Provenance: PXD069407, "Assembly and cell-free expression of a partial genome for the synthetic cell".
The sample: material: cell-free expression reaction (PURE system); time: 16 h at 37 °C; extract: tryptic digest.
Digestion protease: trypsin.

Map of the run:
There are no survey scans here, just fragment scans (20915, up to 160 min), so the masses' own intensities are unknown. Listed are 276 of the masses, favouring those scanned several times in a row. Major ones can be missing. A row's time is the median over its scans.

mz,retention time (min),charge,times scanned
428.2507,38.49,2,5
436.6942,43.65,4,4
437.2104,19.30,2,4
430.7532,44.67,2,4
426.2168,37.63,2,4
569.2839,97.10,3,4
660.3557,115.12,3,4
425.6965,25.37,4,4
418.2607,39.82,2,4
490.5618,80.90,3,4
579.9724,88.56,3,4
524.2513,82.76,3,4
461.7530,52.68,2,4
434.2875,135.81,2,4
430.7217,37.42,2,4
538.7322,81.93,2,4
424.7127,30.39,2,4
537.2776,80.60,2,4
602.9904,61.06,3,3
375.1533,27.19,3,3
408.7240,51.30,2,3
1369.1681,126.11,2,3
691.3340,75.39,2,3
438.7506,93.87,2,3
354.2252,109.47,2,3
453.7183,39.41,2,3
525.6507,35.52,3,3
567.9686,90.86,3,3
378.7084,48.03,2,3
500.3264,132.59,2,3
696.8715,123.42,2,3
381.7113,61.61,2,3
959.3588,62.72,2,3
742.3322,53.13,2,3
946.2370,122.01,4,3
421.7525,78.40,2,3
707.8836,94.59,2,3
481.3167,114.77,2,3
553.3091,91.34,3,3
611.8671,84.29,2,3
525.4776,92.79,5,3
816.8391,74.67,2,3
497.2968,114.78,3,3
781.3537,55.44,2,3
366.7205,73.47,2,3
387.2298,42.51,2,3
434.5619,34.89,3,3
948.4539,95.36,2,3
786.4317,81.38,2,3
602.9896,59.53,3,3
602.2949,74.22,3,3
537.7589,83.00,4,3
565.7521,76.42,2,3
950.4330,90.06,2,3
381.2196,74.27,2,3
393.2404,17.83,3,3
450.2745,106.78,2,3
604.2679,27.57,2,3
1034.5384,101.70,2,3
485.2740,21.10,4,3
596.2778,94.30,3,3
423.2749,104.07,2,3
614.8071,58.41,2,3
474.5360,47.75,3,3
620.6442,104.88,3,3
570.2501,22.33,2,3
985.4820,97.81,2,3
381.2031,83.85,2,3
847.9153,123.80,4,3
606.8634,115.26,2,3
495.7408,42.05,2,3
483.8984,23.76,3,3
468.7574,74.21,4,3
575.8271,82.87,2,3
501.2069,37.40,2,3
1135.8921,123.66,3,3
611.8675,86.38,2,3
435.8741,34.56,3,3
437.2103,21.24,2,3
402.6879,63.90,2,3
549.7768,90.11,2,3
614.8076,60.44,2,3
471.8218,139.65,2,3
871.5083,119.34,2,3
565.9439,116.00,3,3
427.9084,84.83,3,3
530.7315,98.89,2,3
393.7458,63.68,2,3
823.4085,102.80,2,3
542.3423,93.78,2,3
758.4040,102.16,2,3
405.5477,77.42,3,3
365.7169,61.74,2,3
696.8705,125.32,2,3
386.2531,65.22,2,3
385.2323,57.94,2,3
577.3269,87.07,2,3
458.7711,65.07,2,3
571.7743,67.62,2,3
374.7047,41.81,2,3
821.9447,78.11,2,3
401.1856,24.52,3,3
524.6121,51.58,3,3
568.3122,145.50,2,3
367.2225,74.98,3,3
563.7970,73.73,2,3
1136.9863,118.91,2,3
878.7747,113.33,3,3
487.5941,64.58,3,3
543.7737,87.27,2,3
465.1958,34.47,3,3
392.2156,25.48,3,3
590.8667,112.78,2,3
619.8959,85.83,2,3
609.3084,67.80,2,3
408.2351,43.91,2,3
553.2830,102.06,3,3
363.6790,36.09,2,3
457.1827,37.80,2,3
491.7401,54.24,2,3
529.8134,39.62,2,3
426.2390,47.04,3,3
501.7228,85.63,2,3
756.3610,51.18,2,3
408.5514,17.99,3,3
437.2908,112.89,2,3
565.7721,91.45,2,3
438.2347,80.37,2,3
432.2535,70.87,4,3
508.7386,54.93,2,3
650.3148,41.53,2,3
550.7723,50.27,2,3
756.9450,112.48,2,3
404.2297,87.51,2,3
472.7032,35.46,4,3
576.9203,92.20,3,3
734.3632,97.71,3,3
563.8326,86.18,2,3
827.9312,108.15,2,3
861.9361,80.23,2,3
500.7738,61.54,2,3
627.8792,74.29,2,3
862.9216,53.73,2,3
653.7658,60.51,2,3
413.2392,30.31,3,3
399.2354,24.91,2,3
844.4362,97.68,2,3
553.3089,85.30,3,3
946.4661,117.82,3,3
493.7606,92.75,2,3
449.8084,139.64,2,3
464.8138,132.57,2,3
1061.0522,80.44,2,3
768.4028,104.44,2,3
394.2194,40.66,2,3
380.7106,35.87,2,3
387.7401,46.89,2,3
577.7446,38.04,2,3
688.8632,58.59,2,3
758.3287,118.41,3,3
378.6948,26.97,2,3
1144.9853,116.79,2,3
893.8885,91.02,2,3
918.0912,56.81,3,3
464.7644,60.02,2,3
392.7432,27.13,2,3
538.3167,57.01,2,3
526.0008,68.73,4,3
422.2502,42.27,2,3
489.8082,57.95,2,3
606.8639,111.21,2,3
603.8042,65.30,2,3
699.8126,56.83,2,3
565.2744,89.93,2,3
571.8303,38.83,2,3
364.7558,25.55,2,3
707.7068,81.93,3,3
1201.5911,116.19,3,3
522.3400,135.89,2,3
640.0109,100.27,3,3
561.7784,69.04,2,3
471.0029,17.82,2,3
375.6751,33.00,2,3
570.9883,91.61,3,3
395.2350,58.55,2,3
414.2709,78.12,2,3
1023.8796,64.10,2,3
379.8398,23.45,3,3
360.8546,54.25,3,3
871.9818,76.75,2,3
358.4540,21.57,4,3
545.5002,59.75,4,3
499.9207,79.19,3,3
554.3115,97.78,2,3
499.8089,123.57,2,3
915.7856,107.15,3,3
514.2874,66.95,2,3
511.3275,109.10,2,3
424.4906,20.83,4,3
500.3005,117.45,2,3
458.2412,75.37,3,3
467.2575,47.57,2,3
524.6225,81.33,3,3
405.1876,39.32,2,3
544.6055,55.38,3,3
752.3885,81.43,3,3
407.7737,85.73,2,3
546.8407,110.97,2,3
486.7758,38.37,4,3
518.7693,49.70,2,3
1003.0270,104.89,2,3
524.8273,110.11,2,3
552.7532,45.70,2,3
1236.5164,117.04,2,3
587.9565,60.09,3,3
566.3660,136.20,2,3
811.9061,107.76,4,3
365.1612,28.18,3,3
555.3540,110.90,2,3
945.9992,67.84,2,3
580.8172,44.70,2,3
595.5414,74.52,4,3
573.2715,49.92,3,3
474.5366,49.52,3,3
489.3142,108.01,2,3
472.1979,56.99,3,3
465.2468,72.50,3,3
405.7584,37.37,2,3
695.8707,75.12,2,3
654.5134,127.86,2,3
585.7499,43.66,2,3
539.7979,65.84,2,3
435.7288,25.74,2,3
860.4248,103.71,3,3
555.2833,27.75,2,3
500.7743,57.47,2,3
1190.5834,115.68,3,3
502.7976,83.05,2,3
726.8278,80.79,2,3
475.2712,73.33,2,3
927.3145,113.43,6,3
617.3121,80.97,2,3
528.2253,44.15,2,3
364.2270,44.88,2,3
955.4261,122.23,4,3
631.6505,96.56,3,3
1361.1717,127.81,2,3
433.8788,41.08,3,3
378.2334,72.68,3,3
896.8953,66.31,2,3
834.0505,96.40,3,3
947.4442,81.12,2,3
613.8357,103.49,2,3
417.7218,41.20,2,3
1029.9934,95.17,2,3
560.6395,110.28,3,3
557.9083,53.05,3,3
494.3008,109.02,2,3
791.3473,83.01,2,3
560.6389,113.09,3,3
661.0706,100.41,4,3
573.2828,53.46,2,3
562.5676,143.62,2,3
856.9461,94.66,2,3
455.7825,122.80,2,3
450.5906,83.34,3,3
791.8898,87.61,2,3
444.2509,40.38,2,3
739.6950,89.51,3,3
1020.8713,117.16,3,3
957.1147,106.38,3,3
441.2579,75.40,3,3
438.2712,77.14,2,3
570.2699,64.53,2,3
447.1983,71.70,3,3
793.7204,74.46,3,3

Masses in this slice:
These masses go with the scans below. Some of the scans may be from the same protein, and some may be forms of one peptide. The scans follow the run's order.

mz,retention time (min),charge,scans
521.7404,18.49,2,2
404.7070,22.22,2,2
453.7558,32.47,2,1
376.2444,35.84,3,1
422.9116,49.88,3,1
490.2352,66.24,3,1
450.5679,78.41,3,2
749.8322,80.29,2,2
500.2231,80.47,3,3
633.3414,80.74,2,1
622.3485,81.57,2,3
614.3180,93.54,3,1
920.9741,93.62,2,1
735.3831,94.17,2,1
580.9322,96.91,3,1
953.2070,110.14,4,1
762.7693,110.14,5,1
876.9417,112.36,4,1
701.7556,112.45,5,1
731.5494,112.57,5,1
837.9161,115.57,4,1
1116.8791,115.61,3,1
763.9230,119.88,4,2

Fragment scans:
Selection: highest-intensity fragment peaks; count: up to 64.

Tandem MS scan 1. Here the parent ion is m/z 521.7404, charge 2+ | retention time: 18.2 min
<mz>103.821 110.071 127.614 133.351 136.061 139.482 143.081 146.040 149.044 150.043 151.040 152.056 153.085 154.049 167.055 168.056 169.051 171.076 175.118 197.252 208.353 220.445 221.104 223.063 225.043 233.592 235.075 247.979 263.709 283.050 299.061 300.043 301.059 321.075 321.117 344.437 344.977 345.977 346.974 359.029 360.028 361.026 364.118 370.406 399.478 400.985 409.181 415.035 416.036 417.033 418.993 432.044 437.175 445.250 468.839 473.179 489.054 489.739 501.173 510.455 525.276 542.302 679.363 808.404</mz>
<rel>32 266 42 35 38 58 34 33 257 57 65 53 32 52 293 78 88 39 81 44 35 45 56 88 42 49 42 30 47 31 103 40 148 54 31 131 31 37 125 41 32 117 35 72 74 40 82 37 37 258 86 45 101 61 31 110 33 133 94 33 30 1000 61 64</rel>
Peak assignments:
175.118  y1
445.250  y5
542.302  y6
679.363  y7
808.404  y8
235.075  b2
364.118  b3
501.173  b4
525.276  y6-NH3
171.076  b2-CH4SO
437.175  b4-CH4SO
473.179  a4
489.739  prec-CH4SO++
110.071  imm. H
Assignment: SM[+15.9949]EHPGAAAR (confident)
From: Large ribosomal subunit protein uL10 (rplJ, P0A7J5, Escherichia coli)

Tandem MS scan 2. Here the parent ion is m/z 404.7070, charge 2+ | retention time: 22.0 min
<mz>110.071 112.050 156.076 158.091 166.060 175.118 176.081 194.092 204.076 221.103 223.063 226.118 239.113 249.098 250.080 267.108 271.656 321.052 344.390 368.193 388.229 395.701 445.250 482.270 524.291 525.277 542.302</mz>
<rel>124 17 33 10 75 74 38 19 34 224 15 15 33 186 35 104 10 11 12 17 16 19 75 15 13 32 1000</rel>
Compared with scan 1, this peptide measures about 234.07 Da lighter. Recurring here: that scan's y1, y5 and y6. Shifted by that mass: that scan's b4 to 267.108 (b2 here).
Peak assignments:
175.118  y1
388.229  y4
445.250  y5
542.302  y6
271.656  y6++
267.108  b2
158.091  y1-NH3
525.277  y6-NH3
249.098  b2-H2O
239.113  a2
395.701  prec-H2O++
226.118  internal-PGA
368.193  internal-PGAAA
110.071  imm. H
Assignment: EHPGAAAR (confident)
From: Large ribosomal subunit protein uL10 (rplJ, P0A7J5, Escherichia coli)

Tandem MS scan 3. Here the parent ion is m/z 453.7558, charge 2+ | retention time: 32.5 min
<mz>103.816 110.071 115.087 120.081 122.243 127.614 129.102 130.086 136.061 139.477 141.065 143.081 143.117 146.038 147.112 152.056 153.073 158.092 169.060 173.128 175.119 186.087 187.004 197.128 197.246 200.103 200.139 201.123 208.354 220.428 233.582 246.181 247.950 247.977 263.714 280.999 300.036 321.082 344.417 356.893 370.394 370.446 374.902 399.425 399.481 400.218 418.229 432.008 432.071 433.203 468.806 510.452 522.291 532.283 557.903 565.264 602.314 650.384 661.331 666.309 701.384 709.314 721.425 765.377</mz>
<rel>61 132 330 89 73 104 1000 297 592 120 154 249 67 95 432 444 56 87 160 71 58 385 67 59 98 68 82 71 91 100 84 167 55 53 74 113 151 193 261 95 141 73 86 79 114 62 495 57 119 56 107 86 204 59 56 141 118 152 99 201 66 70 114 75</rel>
Peak assignments:
147.112  y1
246.181  y2
522.291  y4
650.384  y5
721.425  y6
418.229  y7++
186.087  b2
532.283  b5
661.331  b6
129.102  y1-H2O
130.086  y1-NH3
169.060  b2-NH3
158.092  a2
120.081  imm. F
Assignment: ANAKFEVK (confident)
From: Large ribosomal subunit protein uL10 (rplJ, P0A7J5, Escherichia coli)

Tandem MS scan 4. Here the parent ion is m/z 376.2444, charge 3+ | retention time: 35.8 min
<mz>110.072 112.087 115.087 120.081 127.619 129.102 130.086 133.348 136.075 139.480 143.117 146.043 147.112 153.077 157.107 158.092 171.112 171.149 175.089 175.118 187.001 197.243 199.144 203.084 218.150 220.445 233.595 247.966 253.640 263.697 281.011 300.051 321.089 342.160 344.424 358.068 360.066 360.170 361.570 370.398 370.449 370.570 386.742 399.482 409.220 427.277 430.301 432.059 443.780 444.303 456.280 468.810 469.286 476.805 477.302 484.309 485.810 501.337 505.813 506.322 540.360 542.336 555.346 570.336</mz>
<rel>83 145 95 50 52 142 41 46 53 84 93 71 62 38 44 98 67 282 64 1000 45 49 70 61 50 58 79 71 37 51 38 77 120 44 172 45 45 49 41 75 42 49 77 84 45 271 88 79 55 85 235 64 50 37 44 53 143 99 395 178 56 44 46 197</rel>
Peak assignments:
175.118  y1
444.303  y3
386.742  y6++
199.144  b2
469.286  b4
570.336  b5
476.805  b8++
157.107  y1-H2O
158.092  y1-NH3
427.277  y3-NH3
540.360  y4-NH3
456.280  y7-NH3++
505.813  y8-NH3++
171.149  a2
542.336  a5
370.570  prec-NH3+++
112.087  imm. R-NH3
477.302  b8++ M+1
Assignment: VVRNTLLRR (confident)
From: Large ribosomal subunit protein uL10 (rplJ, P0A7J5, Escherichia coli)

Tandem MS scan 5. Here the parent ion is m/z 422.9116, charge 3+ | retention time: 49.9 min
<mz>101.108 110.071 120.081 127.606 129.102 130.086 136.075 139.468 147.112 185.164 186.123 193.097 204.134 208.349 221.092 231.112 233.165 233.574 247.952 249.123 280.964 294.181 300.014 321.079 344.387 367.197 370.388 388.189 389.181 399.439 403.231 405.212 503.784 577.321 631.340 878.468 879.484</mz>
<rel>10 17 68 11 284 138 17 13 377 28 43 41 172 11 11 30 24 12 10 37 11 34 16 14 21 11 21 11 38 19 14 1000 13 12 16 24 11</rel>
Peak assignments:
147.112  y1
403.231  y4
878.468  y8
503.784  y9++
577.321  y10++
129.102  y1-H2O
130.086  y1-NH3
186.123  b3-H2O++
233.165  a2
405.212  internal-FKE
101.108  imm. K
120.081  imm. F
Assignment: LFKEFAKANAK (confident)
From: Large ribosomal subunit protein uL10 (rplJ, P0A7J5, Escherichia coli)

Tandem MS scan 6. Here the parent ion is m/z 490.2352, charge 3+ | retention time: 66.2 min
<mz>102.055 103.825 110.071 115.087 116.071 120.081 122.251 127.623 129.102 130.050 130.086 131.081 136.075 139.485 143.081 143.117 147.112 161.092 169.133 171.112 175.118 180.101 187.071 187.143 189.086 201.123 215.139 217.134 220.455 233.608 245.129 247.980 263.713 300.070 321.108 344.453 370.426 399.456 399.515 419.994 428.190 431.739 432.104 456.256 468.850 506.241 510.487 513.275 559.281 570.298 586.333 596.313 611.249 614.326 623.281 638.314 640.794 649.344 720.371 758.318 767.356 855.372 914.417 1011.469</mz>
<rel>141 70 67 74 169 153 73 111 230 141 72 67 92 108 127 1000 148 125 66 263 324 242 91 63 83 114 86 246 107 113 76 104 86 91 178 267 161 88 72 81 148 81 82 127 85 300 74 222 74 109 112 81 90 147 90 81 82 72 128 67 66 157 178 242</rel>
Peak assignments: nothing assigned
Assignment: no reliable match

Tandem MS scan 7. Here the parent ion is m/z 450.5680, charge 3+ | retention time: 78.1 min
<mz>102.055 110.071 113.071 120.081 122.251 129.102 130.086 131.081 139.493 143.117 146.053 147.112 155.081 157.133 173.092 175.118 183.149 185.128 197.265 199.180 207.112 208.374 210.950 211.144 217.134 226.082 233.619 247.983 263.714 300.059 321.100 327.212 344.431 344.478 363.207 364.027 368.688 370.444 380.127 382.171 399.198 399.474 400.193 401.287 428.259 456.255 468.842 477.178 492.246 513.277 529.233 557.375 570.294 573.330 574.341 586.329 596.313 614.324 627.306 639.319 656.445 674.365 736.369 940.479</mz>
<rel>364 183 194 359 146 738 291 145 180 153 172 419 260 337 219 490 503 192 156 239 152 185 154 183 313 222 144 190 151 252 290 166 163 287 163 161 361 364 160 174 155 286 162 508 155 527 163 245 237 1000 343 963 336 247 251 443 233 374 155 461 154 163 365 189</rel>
Peak assignments:
147.112  y1
363.207  y3
492.246  y4
639.319  y5
736.369  y6
368.688  y6++
327.212  b3
456.255  b4
513.277  b5
614.324  b6
129.102  y1-H2O
130.086  y1-NH3
596.313  b6-H2O
428.259  a4
586.329  a6
380.127  internal-FEC
477.178  internal-PFEC
102.055  imm. E
120.081  imm. F
Assignment: RAVEGTPFECLK (confident)
From: Large ribosomal subunit protein uL10 (rplJ, P0A7J5, Escherichia coli)

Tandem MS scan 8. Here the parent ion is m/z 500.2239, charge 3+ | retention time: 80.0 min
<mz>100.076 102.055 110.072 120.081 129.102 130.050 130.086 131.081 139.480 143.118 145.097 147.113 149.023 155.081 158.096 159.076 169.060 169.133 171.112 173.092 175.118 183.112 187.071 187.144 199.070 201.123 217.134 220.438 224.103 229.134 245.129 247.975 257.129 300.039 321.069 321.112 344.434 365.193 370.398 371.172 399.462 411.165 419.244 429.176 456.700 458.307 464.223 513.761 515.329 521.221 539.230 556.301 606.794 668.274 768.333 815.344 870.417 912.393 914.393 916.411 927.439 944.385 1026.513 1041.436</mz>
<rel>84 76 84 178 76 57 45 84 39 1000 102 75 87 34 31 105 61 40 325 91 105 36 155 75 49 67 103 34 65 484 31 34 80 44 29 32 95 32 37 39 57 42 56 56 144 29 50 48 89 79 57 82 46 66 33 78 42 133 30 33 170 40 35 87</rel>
Peak assignments:
147.113  y1
668.274  y3
944.385  y5
1041.436  y6
521.221  y6++
171.112  b2
129.102  y1-H2O
130.086  y1-NH3
143.118  a2
102.055  imm. E
120.081  imm. F
Assignment: AVEGTPFEC[+305.0682]LK (probable)
From: Large ribosomal subunit protein uL10 (rplJ, P0A7J5, Escherichia coli)

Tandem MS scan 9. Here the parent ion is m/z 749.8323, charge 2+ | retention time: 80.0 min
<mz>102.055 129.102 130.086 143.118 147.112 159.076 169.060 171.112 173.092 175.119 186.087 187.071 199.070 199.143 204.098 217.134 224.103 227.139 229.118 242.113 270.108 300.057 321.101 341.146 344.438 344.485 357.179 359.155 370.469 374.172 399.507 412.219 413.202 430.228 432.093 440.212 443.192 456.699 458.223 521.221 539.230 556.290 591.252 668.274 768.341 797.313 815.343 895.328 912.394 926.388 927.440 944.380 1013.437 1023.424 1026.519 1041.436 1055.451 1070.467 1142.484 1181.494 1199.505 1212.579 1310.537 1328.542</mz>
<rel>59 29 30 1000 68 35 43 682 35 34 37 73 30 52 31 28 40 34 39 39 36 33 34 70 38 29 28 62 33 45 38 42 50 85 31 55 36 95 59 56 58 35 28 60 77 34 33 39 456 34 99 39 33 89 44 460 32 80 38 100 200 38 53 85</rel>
The same neutral mass as scan 8, in a different charge state and at about the same time. Shared peaks include that scan's b2, y1, y3, y5, y6 and y6++.
Peak assignments:
147.112  y1
668.274  y3
797.313  y4
944.380  y5
1041.436  y6
521.221  y6++
1142.484  y7
1199.505  y8
1328.542  y9
171.112  b2
357.179  b4
458.223  b5
129.102  y1-H2O
130.086  y1-NH3
1023.424  y6-H2O
1181.494  y8-H2O
591.252  y8-H2O++
1310.537  y9-H2O
440.212  b5-H2O
143.118  a2
430.228  a5
159.076  internal-GT
169.060  internal-EG-H2O
187.071  internal-EG
229.118  internal-VE
374.172  internal-PFE
895.328  internal-PFEC[+305.0682]L
102.055  imm. E
Assignment: AVEGTPFEC[+305.0682]LK (probable)
From: Large ribosomal subunit protein uL10 (rplJ, P0A7J5, Escherichia coli)

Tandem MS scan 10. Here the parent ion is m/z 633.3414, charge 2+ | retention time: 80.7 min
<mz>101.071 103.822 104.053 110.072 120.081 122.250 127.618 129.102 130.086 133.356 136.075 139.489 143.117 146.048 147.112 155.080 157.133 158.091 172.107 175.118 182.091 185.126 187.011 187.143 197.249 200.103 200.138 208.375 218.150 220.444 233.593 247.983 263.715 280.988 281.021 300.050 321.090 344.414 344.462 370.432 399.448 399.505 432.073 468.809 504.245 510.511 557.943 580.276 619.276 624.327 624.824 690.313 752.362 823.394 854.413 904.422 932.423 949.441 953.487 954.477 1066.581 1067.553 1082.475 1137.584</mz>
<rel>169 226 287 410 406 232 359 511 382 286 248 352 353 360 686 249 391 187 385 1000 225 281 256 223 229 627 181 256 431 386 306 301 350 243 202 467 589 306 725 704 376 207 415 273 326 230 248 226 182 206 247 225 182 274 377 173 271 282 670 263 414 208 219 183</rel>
Peak assignments:
147.112  y1
218.150  y2
854.413  y8
953.487  y9
1066.581  y10
200.103  b2
129.102  y1-H2O
130.086  y1-NH3
200.138  y2-H2O
182.091  b2-H2O
932.423  b9-NH3
101.071  a1
172.107  a2
624.327  prec-H2O++
624.824  prec-NH3++
Assignment: QAIVAEVSEVAK, carrying a sodium ion in place of a proton (+21.982 Da) at an undetermined site (possible)
From: Large ribosomal subunit protein uL10 (rplJ, P0A7J5, Escherichia coli), if the peptide is right

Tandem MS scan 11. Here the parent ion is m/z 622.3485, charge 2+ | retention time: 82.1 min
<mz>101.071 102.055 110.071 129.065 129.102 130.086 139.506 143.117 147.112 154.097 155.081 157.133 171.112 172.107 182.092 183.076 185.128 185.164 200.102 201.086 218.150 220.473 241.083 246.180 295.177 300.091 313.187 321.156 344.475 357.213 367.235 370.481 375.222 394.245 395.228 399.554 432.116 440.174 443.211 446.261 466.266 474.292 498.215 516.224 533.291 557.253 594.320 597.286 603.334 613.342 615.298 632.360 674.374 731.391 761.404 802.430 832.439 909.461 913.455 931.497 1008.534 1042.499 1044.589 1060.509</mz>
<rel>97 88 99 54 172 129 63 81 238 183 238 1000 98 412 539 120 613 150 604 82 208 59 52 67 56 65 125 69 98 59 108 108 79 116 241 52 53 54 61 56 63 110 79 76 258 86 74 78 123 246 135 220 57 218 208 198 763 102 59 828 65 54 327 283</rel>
Peak assignments:
147.112  y1
218.150  y2
446.261  y4
533.291  y5
632.360  y6
761.404  y7
832.439  y8
931.497  y9
1044.589  y10
200.102  b2
313.187  b3
129.102  y1-H2O
130.086  y1-NH3
182.092  b2-H2O
183.076  b2-NH3
295.177  b3-H2O
394.245  b4-H2O
395.228  b4-NH3
594.320  b6-H2O
909.461  b9-H2O
1008.534  b10-H2O
101.071  a1
172.107  a2
613.342  prec-H2O++
143.117  internal-VA-CO
171.112  internal-VA
201.086  internal-AE
102.055  imm. E
Assignment: QAIVAEVSEVAK (confident)
From: Large ribosomal subunit protein uL10 (rplJ, P0A7J5, Escherichia coli)
Likely also present: ALEEAGAEVEVK (2+), giving b2 185.128, y2 246.180, y3 375.222, b4 443.211, y4 474.292, y5 603.334, y6 674.374, y7 731.391, y8 802.430, y10 1060.509

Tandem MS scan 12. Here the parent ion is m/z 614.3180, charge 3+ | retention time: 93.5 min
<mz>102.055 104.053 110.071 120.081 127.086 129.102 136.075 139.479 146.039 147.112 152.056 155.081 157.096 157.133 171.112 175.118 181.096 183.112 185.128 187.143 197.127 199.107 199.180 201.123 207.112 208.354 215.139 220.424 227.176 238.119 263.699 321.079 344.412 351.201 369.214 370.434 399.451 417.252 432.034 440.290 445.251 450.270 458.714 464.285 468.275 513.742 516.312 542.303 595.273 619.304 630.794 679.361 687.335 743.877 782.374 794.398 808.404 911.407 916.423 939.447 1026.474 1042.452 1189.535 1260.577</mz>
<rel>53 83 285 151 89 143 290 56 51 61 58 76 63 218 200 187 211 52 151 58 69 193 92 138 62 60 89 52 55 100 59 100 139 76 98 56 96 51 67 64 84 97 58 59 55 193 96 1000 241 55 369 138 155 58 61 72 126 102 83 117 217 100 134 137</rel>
Relative to scan 2, the neutral mass is about 1032.53 Da heavier. Recurring here: scan 2's y1, y5 and y6.
Peak assignments:
175.118  y1
445.251  y5
542.303  y6
679.361  y7
808.404  y8
939.447  y9
1026.474  y10
513.742  y10++
1189.535  y11
595.273  y11++
1260.577  y12
630.794  y12++
687.335  y13++
743.877  y14++
794.398  y15++
157.096  b2
468.275  b5
450.270  b5-H2O
129.102  a2
127.086  internal-GP-CO
155.081  internal-GP
157.133  internal-IA-CO
171.112  internal-PT-CO
181.096  internal-PT-H2O
185.128  internal-IA
187.143  internal-TL-CO
197.127  internal-TL-H2O
199.107  internal-PT
199.180  internal-LI-CO
215.139  internal-TL
227.176  internal-LI
369.214  internal-GPTL
102.055  imm. E
104.053  imm. M
110.071  imm. H
136.075  imm. Y
Assignment: VGPTLIAYSMEHPGAAAR (confident)
From: Large ribosomal subunit protein uL10 (rplJ, P0A7J5, Escherichia coli)

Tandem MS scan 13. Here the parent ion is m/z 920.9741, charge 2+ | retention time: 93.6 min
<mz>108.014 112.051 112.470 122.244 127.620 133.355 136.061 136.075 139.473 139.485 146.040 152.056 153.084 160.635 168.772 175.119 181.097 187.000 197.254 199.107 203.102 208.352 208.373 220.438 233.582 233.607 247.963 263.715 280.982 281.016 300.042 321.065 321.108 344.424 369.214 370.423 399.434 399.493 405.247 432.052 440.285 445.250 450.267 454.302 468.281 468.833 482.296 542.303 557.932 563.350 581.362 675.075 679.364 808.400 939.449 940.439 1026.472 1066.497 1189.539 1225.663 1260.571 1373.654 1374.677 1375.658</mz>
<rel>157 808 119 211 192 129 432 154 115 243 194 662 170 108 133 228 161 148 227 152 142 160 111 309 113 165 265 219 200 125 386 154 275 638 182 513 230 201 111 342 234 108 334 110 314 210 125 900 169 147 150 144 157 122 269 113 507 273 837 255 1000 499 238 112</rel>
The same neutral mass as scan 12, in a different charge state and at about the same time. Shared peaks include scan 12's y5, y6, y7, y8, y9, y10, y11 and y12.
Peak assignments:
175.119  y1
445.250  y5
542.303  y6
679.364  y7
808.400  y8
939.449  y9
1026.472  y10
1189.539  y11
1260.571  y12
1373.654  y13
468.281  b5
581.362  b6
450.267  b5-H2O
563.350  b6-H2O
440.285  a5
369.214  internal-GPTL
136.075  imm. Y
Assignment: VGPTLIAYSMEHPGAAAR (confident)
From: Large ribosomal subunit protein uL10 (rplJ, P0A7J5, Escherichia coli)

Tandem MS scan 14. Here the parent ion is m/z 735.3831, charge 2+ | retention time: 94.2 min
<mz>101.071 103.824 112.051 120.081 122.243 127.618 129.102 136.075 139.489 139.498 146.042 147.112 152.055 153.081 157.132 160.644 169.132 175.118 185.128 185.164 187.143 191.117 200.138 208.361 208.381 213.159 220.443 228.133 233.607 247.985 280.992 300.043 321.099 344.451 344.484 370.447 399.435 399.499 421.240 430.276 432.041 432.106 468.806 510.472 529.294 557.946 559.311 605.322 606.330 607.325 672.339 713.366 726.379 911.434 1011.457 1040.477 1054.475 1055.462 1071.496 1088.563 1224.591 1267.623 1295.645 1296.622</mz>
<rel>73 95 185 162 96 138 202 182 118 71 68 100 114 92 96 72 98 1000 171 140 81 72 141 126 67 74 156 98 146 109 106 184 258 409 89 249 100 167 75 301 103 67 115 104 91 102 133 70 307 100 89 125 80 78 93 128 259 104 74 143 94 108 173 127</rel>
Peak assignments:
175.118  y1
430.276  y4
559.311  y5
1071.496  y9
185.128  b2
911.434  b8
1040.477  b9
1224.591  b11
1295.645  b12
1054.475  y9-NH3
1267.623  y11-H2O
157.132  a2
726.379  prec-H2O++
136.075  imm. Y
Assignment: LATLPTYEEAIAR and a sodium ion in place of a proton (+21.982 Da), position not fixed by the fragments (probable)
From: Large ribosomal subunit protein uL10 (rplJ, P0A7J5, Escherichia coli)

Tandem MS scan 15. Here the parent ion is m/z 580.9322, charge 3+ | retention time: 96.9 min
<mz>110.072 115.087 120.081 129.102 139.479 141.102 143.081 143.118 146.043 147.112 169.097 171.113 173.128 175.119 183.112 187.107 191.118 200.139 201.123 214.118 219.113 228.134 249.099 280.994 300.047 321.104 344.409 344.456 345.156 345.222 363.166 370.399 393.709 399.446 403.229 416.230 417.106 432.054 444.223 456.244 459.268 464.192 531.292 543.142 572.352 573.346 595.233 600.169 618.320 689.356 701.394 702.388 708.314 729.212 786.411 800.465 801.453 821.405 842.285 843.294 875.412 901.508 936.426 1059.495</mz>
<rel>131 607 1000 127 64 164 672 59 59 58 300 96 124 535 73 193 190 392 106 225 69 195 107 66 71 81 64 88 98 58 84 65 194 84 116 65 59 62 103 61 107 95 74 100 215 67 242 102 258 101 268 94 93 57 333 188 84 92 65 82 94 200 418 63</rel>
Peak assignments:
175.119  y1
403.229  y3
531.292  y4
618.320  y5
689.356  y6
786.411  y7
393.709  y7++
143.081  b2
214.118  b3
543.142  b5
600.169  b6
729.212  b7
842.285  b8
115.087  a2
141.102  internal-PA-CO
169.097  internal-PA
191.118  internal-AF-CO
219.113  internal-AF
120.081  imm. F
Assignment: AAAFEGELIPASQIDR, carrying an iron(III) ion in place of three protons (+52.911 Da) at an undetermined site (probable)
From: Large ribosomal subunit protein uL10 (rplJ, P0A7J5, Escherichia coli)

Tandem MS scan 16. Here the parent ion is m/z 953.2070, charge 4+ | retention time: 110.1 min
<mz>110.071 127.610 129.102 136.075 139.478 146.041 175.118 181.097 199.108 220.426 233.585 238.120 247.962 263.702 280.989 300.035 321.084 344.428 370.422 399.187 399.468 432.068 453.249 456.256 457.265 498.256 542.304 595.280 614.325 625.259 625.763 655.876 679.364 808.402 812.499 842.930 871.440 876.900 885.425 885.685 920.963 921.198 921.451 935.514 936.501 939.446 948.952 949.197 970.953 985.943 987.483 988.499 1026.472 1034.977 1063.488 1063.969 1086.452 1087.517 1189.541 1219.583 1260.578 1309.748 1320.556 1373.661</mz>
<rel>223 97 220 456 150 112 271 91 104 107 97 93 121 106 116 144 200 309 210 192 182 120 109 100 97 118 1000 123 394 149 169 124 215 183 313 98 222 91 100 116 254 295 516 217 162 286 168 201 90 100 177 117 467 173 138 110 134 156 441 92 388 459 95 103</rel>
Against scan 13, the neutral mass is about 1968.87 Da heavier. The peaks in common include scan 13's y6, y7, y8, y9, y10, y11, y12 and y13.
Peak assignments:
175.118  y1
542.304  y6
679.364  y7
808.402  y8
939.446  y9
1026.472  y10
1189.541  y11
595.280  y11++
1260.578  y12
1373.661  y13
842.930  y16++
871.440  y17++
920.963  y18++
456.256  b4
614.325  b6
987.483  b9
1034.977  b16++
1063.488  b17++
948.952  prec-NH3++++
181.097  internal-TP-H2O
199.108  internal-TP
110.071  imm. H
136.075  imm. Y
949.197  prec-NH3++++ M+1
Assignment: RAVEGTPFEC[+305.0682]LKDAFVGPTLIAYSMEHPGAAAR (probable)
From: Large ribosomal subunit protein uL10 (rplJ, P0A7J5, Escherichia coli)

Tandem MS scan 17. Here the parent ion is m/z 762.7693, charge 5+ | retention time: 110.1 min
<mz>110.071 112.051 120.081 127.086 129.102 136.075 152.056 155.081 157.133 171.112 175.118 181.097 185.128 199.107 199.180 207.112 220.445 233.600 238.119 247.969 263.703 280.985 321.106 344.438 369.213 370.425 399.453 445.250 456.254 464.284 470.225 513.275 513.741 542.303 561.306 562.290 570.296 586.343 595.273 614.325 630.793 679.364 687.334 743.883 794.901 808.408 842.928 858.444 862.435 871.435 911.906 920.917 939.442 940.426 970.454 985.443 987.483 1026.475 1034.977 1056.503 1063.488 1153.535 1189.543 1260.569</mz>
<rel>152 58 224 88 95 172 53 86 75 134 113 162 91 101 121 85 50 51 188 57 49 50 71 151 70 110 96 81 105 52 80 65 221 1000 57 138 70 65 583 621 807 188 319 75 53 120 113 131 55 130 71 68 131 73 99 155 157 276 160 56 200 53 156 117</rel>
The same neutral mass as scan 16, in a different charge state and at about the same time. The peaks in common include scan 16's y8, y9, y10, y11, y11++, y12, y16++ and y17++.
Peak assignments:
175.118  y1
445.250  y5
542.303  y6
679.364  y7
808.408  y8
939.442  y9
470.225  y9++
1026.475  y10
513.741  y10++
1189.543  y11
595.273  y11++
1260.569  y12
630.793  y12++
687.334  y13++
743.883  y14++
842.928  y16++
562.290  y16+++
871.435  y17++
456.254  b4
513.275  b5
614.325  b6
858.444  b8
987.483  b9
911.906  b14++
985.443  b15++
1034.977  b16++
1063.488  b17++
862.435  y17-H2O++
970.454  b9-NH3
1153.535  b19-H2O++
127.086  internal-GP-CO
155.081  internal-GP
157.133  internal-IA-CO
171.112  internal-AV
181.097  internal-TP-H2O
185.128  internal-IA
199.107  internal-TP
369.213  internal-GPTL
110.071  imm. H
120.081  imm. F
136.075  imm. Y
Assignment: RAVEGTPFEC[+305.0682]LKDAFVGPTLIAYSMEHPGAAAR (probable)
From: Large ribosomal subunit protein uL10 (rplJ, P0A7J5, Escherichia coli)

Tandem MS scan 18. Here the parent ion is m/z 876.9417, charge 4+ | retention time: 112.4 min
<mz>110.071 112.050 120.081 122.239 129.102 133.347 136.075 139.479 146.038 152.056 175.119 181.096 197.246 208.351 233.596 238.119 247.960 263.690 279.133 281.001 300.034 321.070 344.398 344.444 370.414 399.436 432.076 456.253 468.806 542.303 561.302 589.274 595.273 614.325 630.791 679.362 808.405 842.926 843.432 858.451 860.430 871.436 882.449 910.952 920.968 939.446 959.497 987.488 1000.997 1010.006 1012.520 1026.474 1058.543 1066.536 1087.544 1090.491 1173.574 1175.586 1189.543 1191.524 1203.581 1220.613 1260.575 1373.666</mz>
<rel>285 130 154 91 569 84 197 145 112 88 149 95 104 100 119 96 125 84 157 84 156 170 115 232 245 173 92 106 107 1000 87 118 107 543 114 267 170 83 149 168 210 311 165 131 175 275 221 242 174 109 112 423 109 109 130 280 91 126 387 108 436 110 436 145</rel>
Compared with scan 16, the neutral mass is about 305.06 Da lighter. The peaks in common include scan 16's y10, y11, y11++, y12, y13, y16++, y17++ and y18++. Moved by the same mass, divided by the ion's charge: scan 16's b16++ to 882.449, b17++ to 910.952.
Peak assignments:
175.119  y1
542.303  y6
679.362  y7
808.405  y8
939.446  y9
1026.474  y10
1189.543  y11
595.273  y11++
1260.575  y12
630.791  y12++
1373.666  y13
842.926  y16++
871.436  y17++
920.968  y18++
1087.544  y21++
456.253  b4
614.325  b6
858.451  b8
987.488  b9
1090.491  b10
1203.581  b11
882.449  b16++
910.952  b17++
1010.006  b19++
1066.536  b20++
1000.997  b19-H2O++
959.497  a9
1175.586  a11
110.071  imm. H
120.081  imm. F
136.075  imm. Y
843.432  y16++ M+1
Assignment: RAVEGTPFECLKDAFVGPTLIAYSMEHPGAAAR (confident)
From: Large ribosomal subunit protein uL10 (rplJ, P0A7J5, Escherichia coli)

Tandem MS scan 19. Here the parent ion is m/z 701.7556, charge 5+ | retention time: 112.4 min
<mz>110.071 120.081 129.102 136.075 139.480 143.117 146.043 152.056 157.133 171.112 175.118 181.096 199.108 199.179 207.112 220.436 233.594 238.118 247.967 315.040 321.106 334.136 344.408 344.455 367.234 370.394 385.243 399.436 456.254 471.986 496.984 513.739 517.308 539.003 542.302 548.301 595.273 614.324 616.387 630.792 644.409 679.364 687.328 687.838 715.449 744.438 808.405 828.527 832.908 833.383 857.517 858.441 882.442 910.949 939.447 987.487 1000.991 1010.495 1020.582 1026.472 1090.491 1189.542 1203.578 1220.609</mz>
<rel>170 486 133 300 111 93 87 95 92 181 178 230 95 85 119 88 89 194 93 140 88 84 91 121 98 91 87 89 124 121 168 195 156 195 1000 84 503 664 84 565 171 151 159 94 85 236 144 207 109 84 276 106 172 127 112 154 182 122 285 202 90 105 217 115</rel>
Same neutral mass as scan 18, in a different charge state and at about the same time. Recurring here: scan 18's y6, y7, y8, y9, y10, y11, y11++ and y12++.
Peak assignments:
175.118  y1
542.302  y6
679.364  y7
808.405  y8
939.447  y9
1026.472  y10
513.739  y10++
1189.542  y11
595.273  y11++
630.792  y12++
687.328  y13++
456.254  b4
614.324  b6
858.441  b8
987.487  b9
1090.491  b10
1203.578  b11
832.908  b15++
882.442  b16++
910.949  b17++
1000.991  b19-H2O++
143.117  internal-AV-CO
171.112  internal-AV
181.096  internal-TP-H2O
199.108  internal-TP
334.136  internal-DAF
110.071  imm. H
120.081  imm. F
136.075  imm. Y
Assignment: RAVEGTPFECLKDAFVGPTLIAYSMEHPGAAAR (confident)
From: Large ribosomal subunit protein uL10 (rplJ, P0A7J5, Escherichia coli)

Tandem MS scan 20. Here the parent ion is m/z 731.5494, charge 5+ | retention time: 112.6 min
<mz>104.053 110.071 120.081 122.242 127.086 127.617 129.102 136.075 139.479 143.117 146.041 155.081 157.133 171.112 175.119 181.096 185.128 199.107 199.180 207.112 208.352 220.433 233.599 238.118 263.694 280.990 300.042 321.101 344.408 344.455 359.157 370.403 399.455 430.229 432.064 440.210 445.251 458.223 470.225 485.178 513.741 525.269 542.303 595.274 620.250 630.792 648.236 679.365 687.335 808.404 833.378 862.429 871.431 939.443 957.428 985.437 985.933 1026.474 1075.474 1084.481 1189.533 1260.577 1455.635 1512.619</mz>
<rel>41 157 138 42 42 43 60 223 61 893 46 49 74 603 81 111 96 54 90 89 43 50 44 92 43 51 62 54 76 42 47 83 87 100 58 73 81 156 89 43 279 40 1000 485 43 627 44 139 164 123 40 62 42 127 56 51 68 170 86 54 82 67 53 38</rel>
Peak assignments:
175.119  y1
445.251  y5
542.303  y6
679.365  y7
808.404  y8
939.443  y9
470.225  y9++
1026.474  y10
513.741  y10++
1189.533  y11
595.274  y11++
1260.577  y12
630.792  y12++
687.335  y13++
871.431  y17++
171.112  b2
458.223  b5
985.437  b16++
1084.481  b18++
862.429  y17-H2O++
440.210  b5-H2O
1075.474  b18-H2O++
143.117  a2
430.229  a5
127.086  internal-GP-CO
155.081  internal-GP
157.133  internal-IA-CO
181.096  internal-TP-H2O
185.128  internal-IA
199.107  internal-TP
485.178  internal-SMEH
104.053  imm. M
110.071  imm. H
120.081  imm. F
136.075  imm. Y
985.933  b16++ M+1
Assignment: AVEGTPFEC[+305.0682]LKDAFVGPTLIAYSMEHPGAAAR (unlikely)
From: Large ribosomal subunit protein uL10 (rplJ, P0A7J5, Escherichia coli), if the peptide is right

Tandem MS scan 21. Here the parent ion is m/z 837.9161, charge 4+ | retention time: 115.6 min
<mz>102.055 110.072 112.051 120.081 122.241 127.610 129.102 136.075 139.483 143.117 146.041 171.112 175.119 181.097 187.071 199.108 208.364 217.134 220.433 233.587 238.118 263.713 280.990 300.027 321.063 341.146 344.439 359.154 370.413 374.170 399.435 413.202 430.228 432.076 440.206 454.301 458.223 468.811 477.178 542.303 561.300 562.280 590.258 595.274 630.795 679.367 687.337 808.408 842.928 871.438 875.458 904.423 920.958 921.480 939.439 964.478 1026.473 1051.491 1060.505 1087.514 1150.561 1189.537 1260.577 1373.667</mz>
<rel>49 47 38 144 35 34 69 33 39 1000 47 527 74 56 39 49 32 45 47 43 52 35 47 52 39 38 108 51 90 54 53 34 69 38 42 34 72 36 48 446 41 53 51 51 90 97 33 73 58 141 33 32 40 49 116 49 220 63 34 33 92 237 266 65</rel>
Relative to scan 18, this peptide measures about 156.10 Da lighter. The peaks in common include scan 18's y11, y11++, y12, y12++, y13, y16++, y17++ and y18++. Moved by the same mass: that scan's b6 to 458.223 (b5 here).
Peak assignments:
175.119  y1
542.303  y6
679.367  y7
808.408  y8
939.439  y9
1026.473  y10
1189.537  y11
595.274  y11++
1260.577  y12
630.795  y12++
1373.667  y13
687.337  y13++
842.928  y16++
562.280  y16+++
871.438  y17++
920.958  y18++
964.478  y27+++
171.112  b2
458.223  b5
440.206  b5-H2O
143.117  a2
430.228  a5
181.097  internal-TP-H2O
187.071  internal-EG
199.108  internal-TP
374.170  internal-PFE
477.178  internal-PFEC
102.055  imm. E
110.072  imm. H
120.081  imm. F
136.075  imm. Y
Assignment: AVEGTPFECLKDAFVGPTLIAYSMEHPGAAAR (probable)
From: Large ribosomal subunit protein uL10 (rplJ, P0A7J5, Escherichia coli)

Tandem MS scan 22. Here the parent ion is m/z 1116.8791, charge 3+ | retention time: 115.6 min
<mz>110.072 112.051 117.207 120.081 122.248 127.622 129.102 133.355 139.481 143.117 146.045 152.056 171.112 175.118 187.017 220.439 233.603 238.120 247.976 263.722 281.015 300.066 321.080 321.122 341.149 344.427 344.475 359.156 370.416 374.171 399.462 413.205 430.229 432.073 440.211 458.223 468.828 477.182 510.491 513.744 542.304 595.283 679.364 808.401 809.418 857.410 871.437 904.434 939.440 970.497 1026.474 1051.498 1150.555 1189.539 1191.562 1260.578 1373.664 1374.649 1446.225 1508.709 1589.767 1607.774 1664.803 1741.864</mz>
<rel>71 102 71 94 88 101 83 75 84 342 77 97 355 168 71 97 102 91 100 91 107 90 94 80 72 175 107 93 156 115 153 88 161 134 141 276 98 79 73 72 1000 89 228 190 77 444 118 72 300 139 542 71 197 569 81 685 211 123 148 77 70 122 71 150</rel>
The same neutral mass as scan 21, in a different charge state and at about the same time. The peaks in common include that scan's y8, y9, y10, y11, y11++, y12, y13 and y17++.
Peak assignments:
175.118  y1
542.304  y6
679.364  y7
808.401  y8
939.440  y9
1026.474  y10
513.744  y10++
1189.539  y11
595.283  y11++
1260.578  y12
1373.664  y13
1741.864  y17
871.437  y17++
1446.225  y27++
1589.767  y30++
171.112  b2
458.223  b5
1508.709  b14
1607.774  b15
1664.803  b16
440.211  b5-H2O
143.117  a2
430.229  a5
374.171  internal-PFE
477.182  internal-PFEC
110.072  imm. H
120.081  imm. F
Assignment: AVEGTPFECLKDAFVGPTLIAYSMEHPGAAAR (probable)
From: Large ribosomal subunit protein uL10 (rplJ, P0A7J5, Escherichia coli)

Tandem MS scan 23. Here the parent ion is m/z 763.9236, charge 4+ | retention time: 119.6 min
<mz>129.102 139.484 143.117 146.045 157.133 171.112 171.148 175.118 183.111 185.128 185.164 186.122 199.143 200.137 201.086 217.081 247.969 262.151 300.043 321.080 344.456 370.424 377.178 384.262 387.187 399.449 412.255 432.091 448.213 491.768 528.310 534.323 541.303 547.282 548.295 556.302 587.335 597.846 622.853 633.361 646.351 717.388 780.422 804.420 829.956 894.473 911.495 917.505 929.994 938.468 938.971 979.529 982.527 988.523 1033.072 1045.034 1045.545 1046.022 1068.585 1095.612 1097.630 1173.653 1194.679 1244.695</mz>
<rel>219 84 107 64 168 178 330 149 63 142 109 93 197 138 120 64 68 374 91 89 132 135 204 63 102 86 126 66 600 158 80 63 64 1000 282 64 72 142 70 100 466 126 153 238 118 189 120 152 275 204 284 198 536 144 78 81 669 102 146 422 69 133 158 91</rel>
Peak assignments:
175.118  y1
262.151  y2
377.178  y3
448.213  y4
547.282  y5
646.351  y6
717.388  y7
804.420  y8
917.505  y9
1173.653  y12
587.335  y12++
1244.695  y13
622.853  y13++
780.422  y16++
829.956  y17++
894.473  y18++
929.994  y19++
979.529  y20++
185.128  b2
412.255  b4
911.495  b8
982.527  b9
491.768  b9++
1095.612  b10
1194.679  b11
597.846  b11++
633.361  b12++
1033.072  b20++
1068.585  b21++
157.133  a2
384.262  a4
143.117  internal-VA-CO
171.112  internal-VA
171.148  internal-VV-CO
186.122  internal-KG
199.143  internal-VV
200.137  internal-AK
201.086  internal-AE
217.081  internal-SE
387.187  internal-AEVS
Assignment: ALNLQDKQAIVAEVSEVAKGALSAVVADSR (confident)
From: Large ribosomal subunit protein uL10 (rplJ, P0A7J5, Escherichia coli)

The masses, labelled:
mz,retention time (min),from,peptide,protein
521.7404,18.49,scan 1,SM[+15.9949]EHPGAAAR,rplJ
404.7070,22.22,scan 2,EHPGAAAR,rplJ
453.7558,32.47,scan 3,ANAKFEVK,rplJ
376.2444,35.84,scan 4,VVRNTLLRR,rplJ
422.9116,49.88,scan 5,LFKEFAKANAK,rplJ
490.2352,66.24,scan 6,not assigned,-
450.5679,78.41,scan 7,RAVEGTPFECLK,rplJ
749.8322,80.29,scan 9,AVEGTPFEC[+305.0682]LK,rplJ
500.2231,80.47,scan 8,AVEGTPFEC[+305.0682]LK,rplJ
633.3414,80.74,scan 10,"QAIVAEVSEVAK, carrying a sodium ion in place of a proton (+21.982 Da) at an undetermined site (only a guess)","rplJ, if the peptide is right"
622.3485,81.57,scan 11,QAIVAEVSEVAK,rplJ
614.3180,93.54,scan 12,VGPTLIAYSMEHPGAAAR,rplJ
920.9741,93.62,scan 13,VGPTLIAYSMEHPGAAAR,rplJ
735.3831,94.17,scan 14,"LATLPTYEEAIAR and a sodium ion in place of a proton (+21.982 Da), position not fixed by the fragments",rplJ
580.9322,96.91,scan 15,"AAAFEGELIPASQIDR and an iron(III) ion in place of three protons (+52.911 Da), position not fixed by the fragments",rplJ
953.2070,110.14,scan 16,RAVEGTPFEC[+305.0682]LKDAFVGPTLIAYSMEHPGAAAR,rplJ
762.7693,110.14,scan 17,RAVEGTPFEC[+305.0682]LKDAFVGPTLIAYSMEHPGAAAR,rplJ
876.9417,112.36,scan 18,RAVEGTPFECLKDAFVGPTLIAYSMEHPGAAAR,rplJ
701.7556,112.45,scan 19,RAVEGTPFECLKDAFVGPTLIAYSMEHPGAAAR,rplJ
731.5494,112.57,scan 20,AVEGTPFEC[+305.0682]LKDAFVGPTLIAYSMEHPGAAAR (only a guess),"rplJ, if the peptide is right"
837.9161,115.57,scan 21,AVEGTPFECLKDAFVGPTLIAYSMEHPGAAAR,rplJ
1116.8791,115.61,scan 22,AVEGTPFECLKDAFVGPTLIAYSMEHPGAAAR,rplJ
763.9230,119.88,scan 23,ALNLQDKQAIVAEVSEVAKGALSAVVADSR,rplJ

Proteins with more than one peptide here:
- Scans 1, 2, 3, 4, 5, 7, 8, 9, 11, 12, 13, 14, 15, 16, 17, 18, 19, 21, 22 and 23: 14 peptides of Large ribosomal subunit protein uL10 (rplJ, P0A7J5, Escherichia coli). These scans cover residues 2-31 and 54-138 of its 165 residues. Scans 10 and 20 may belong here too.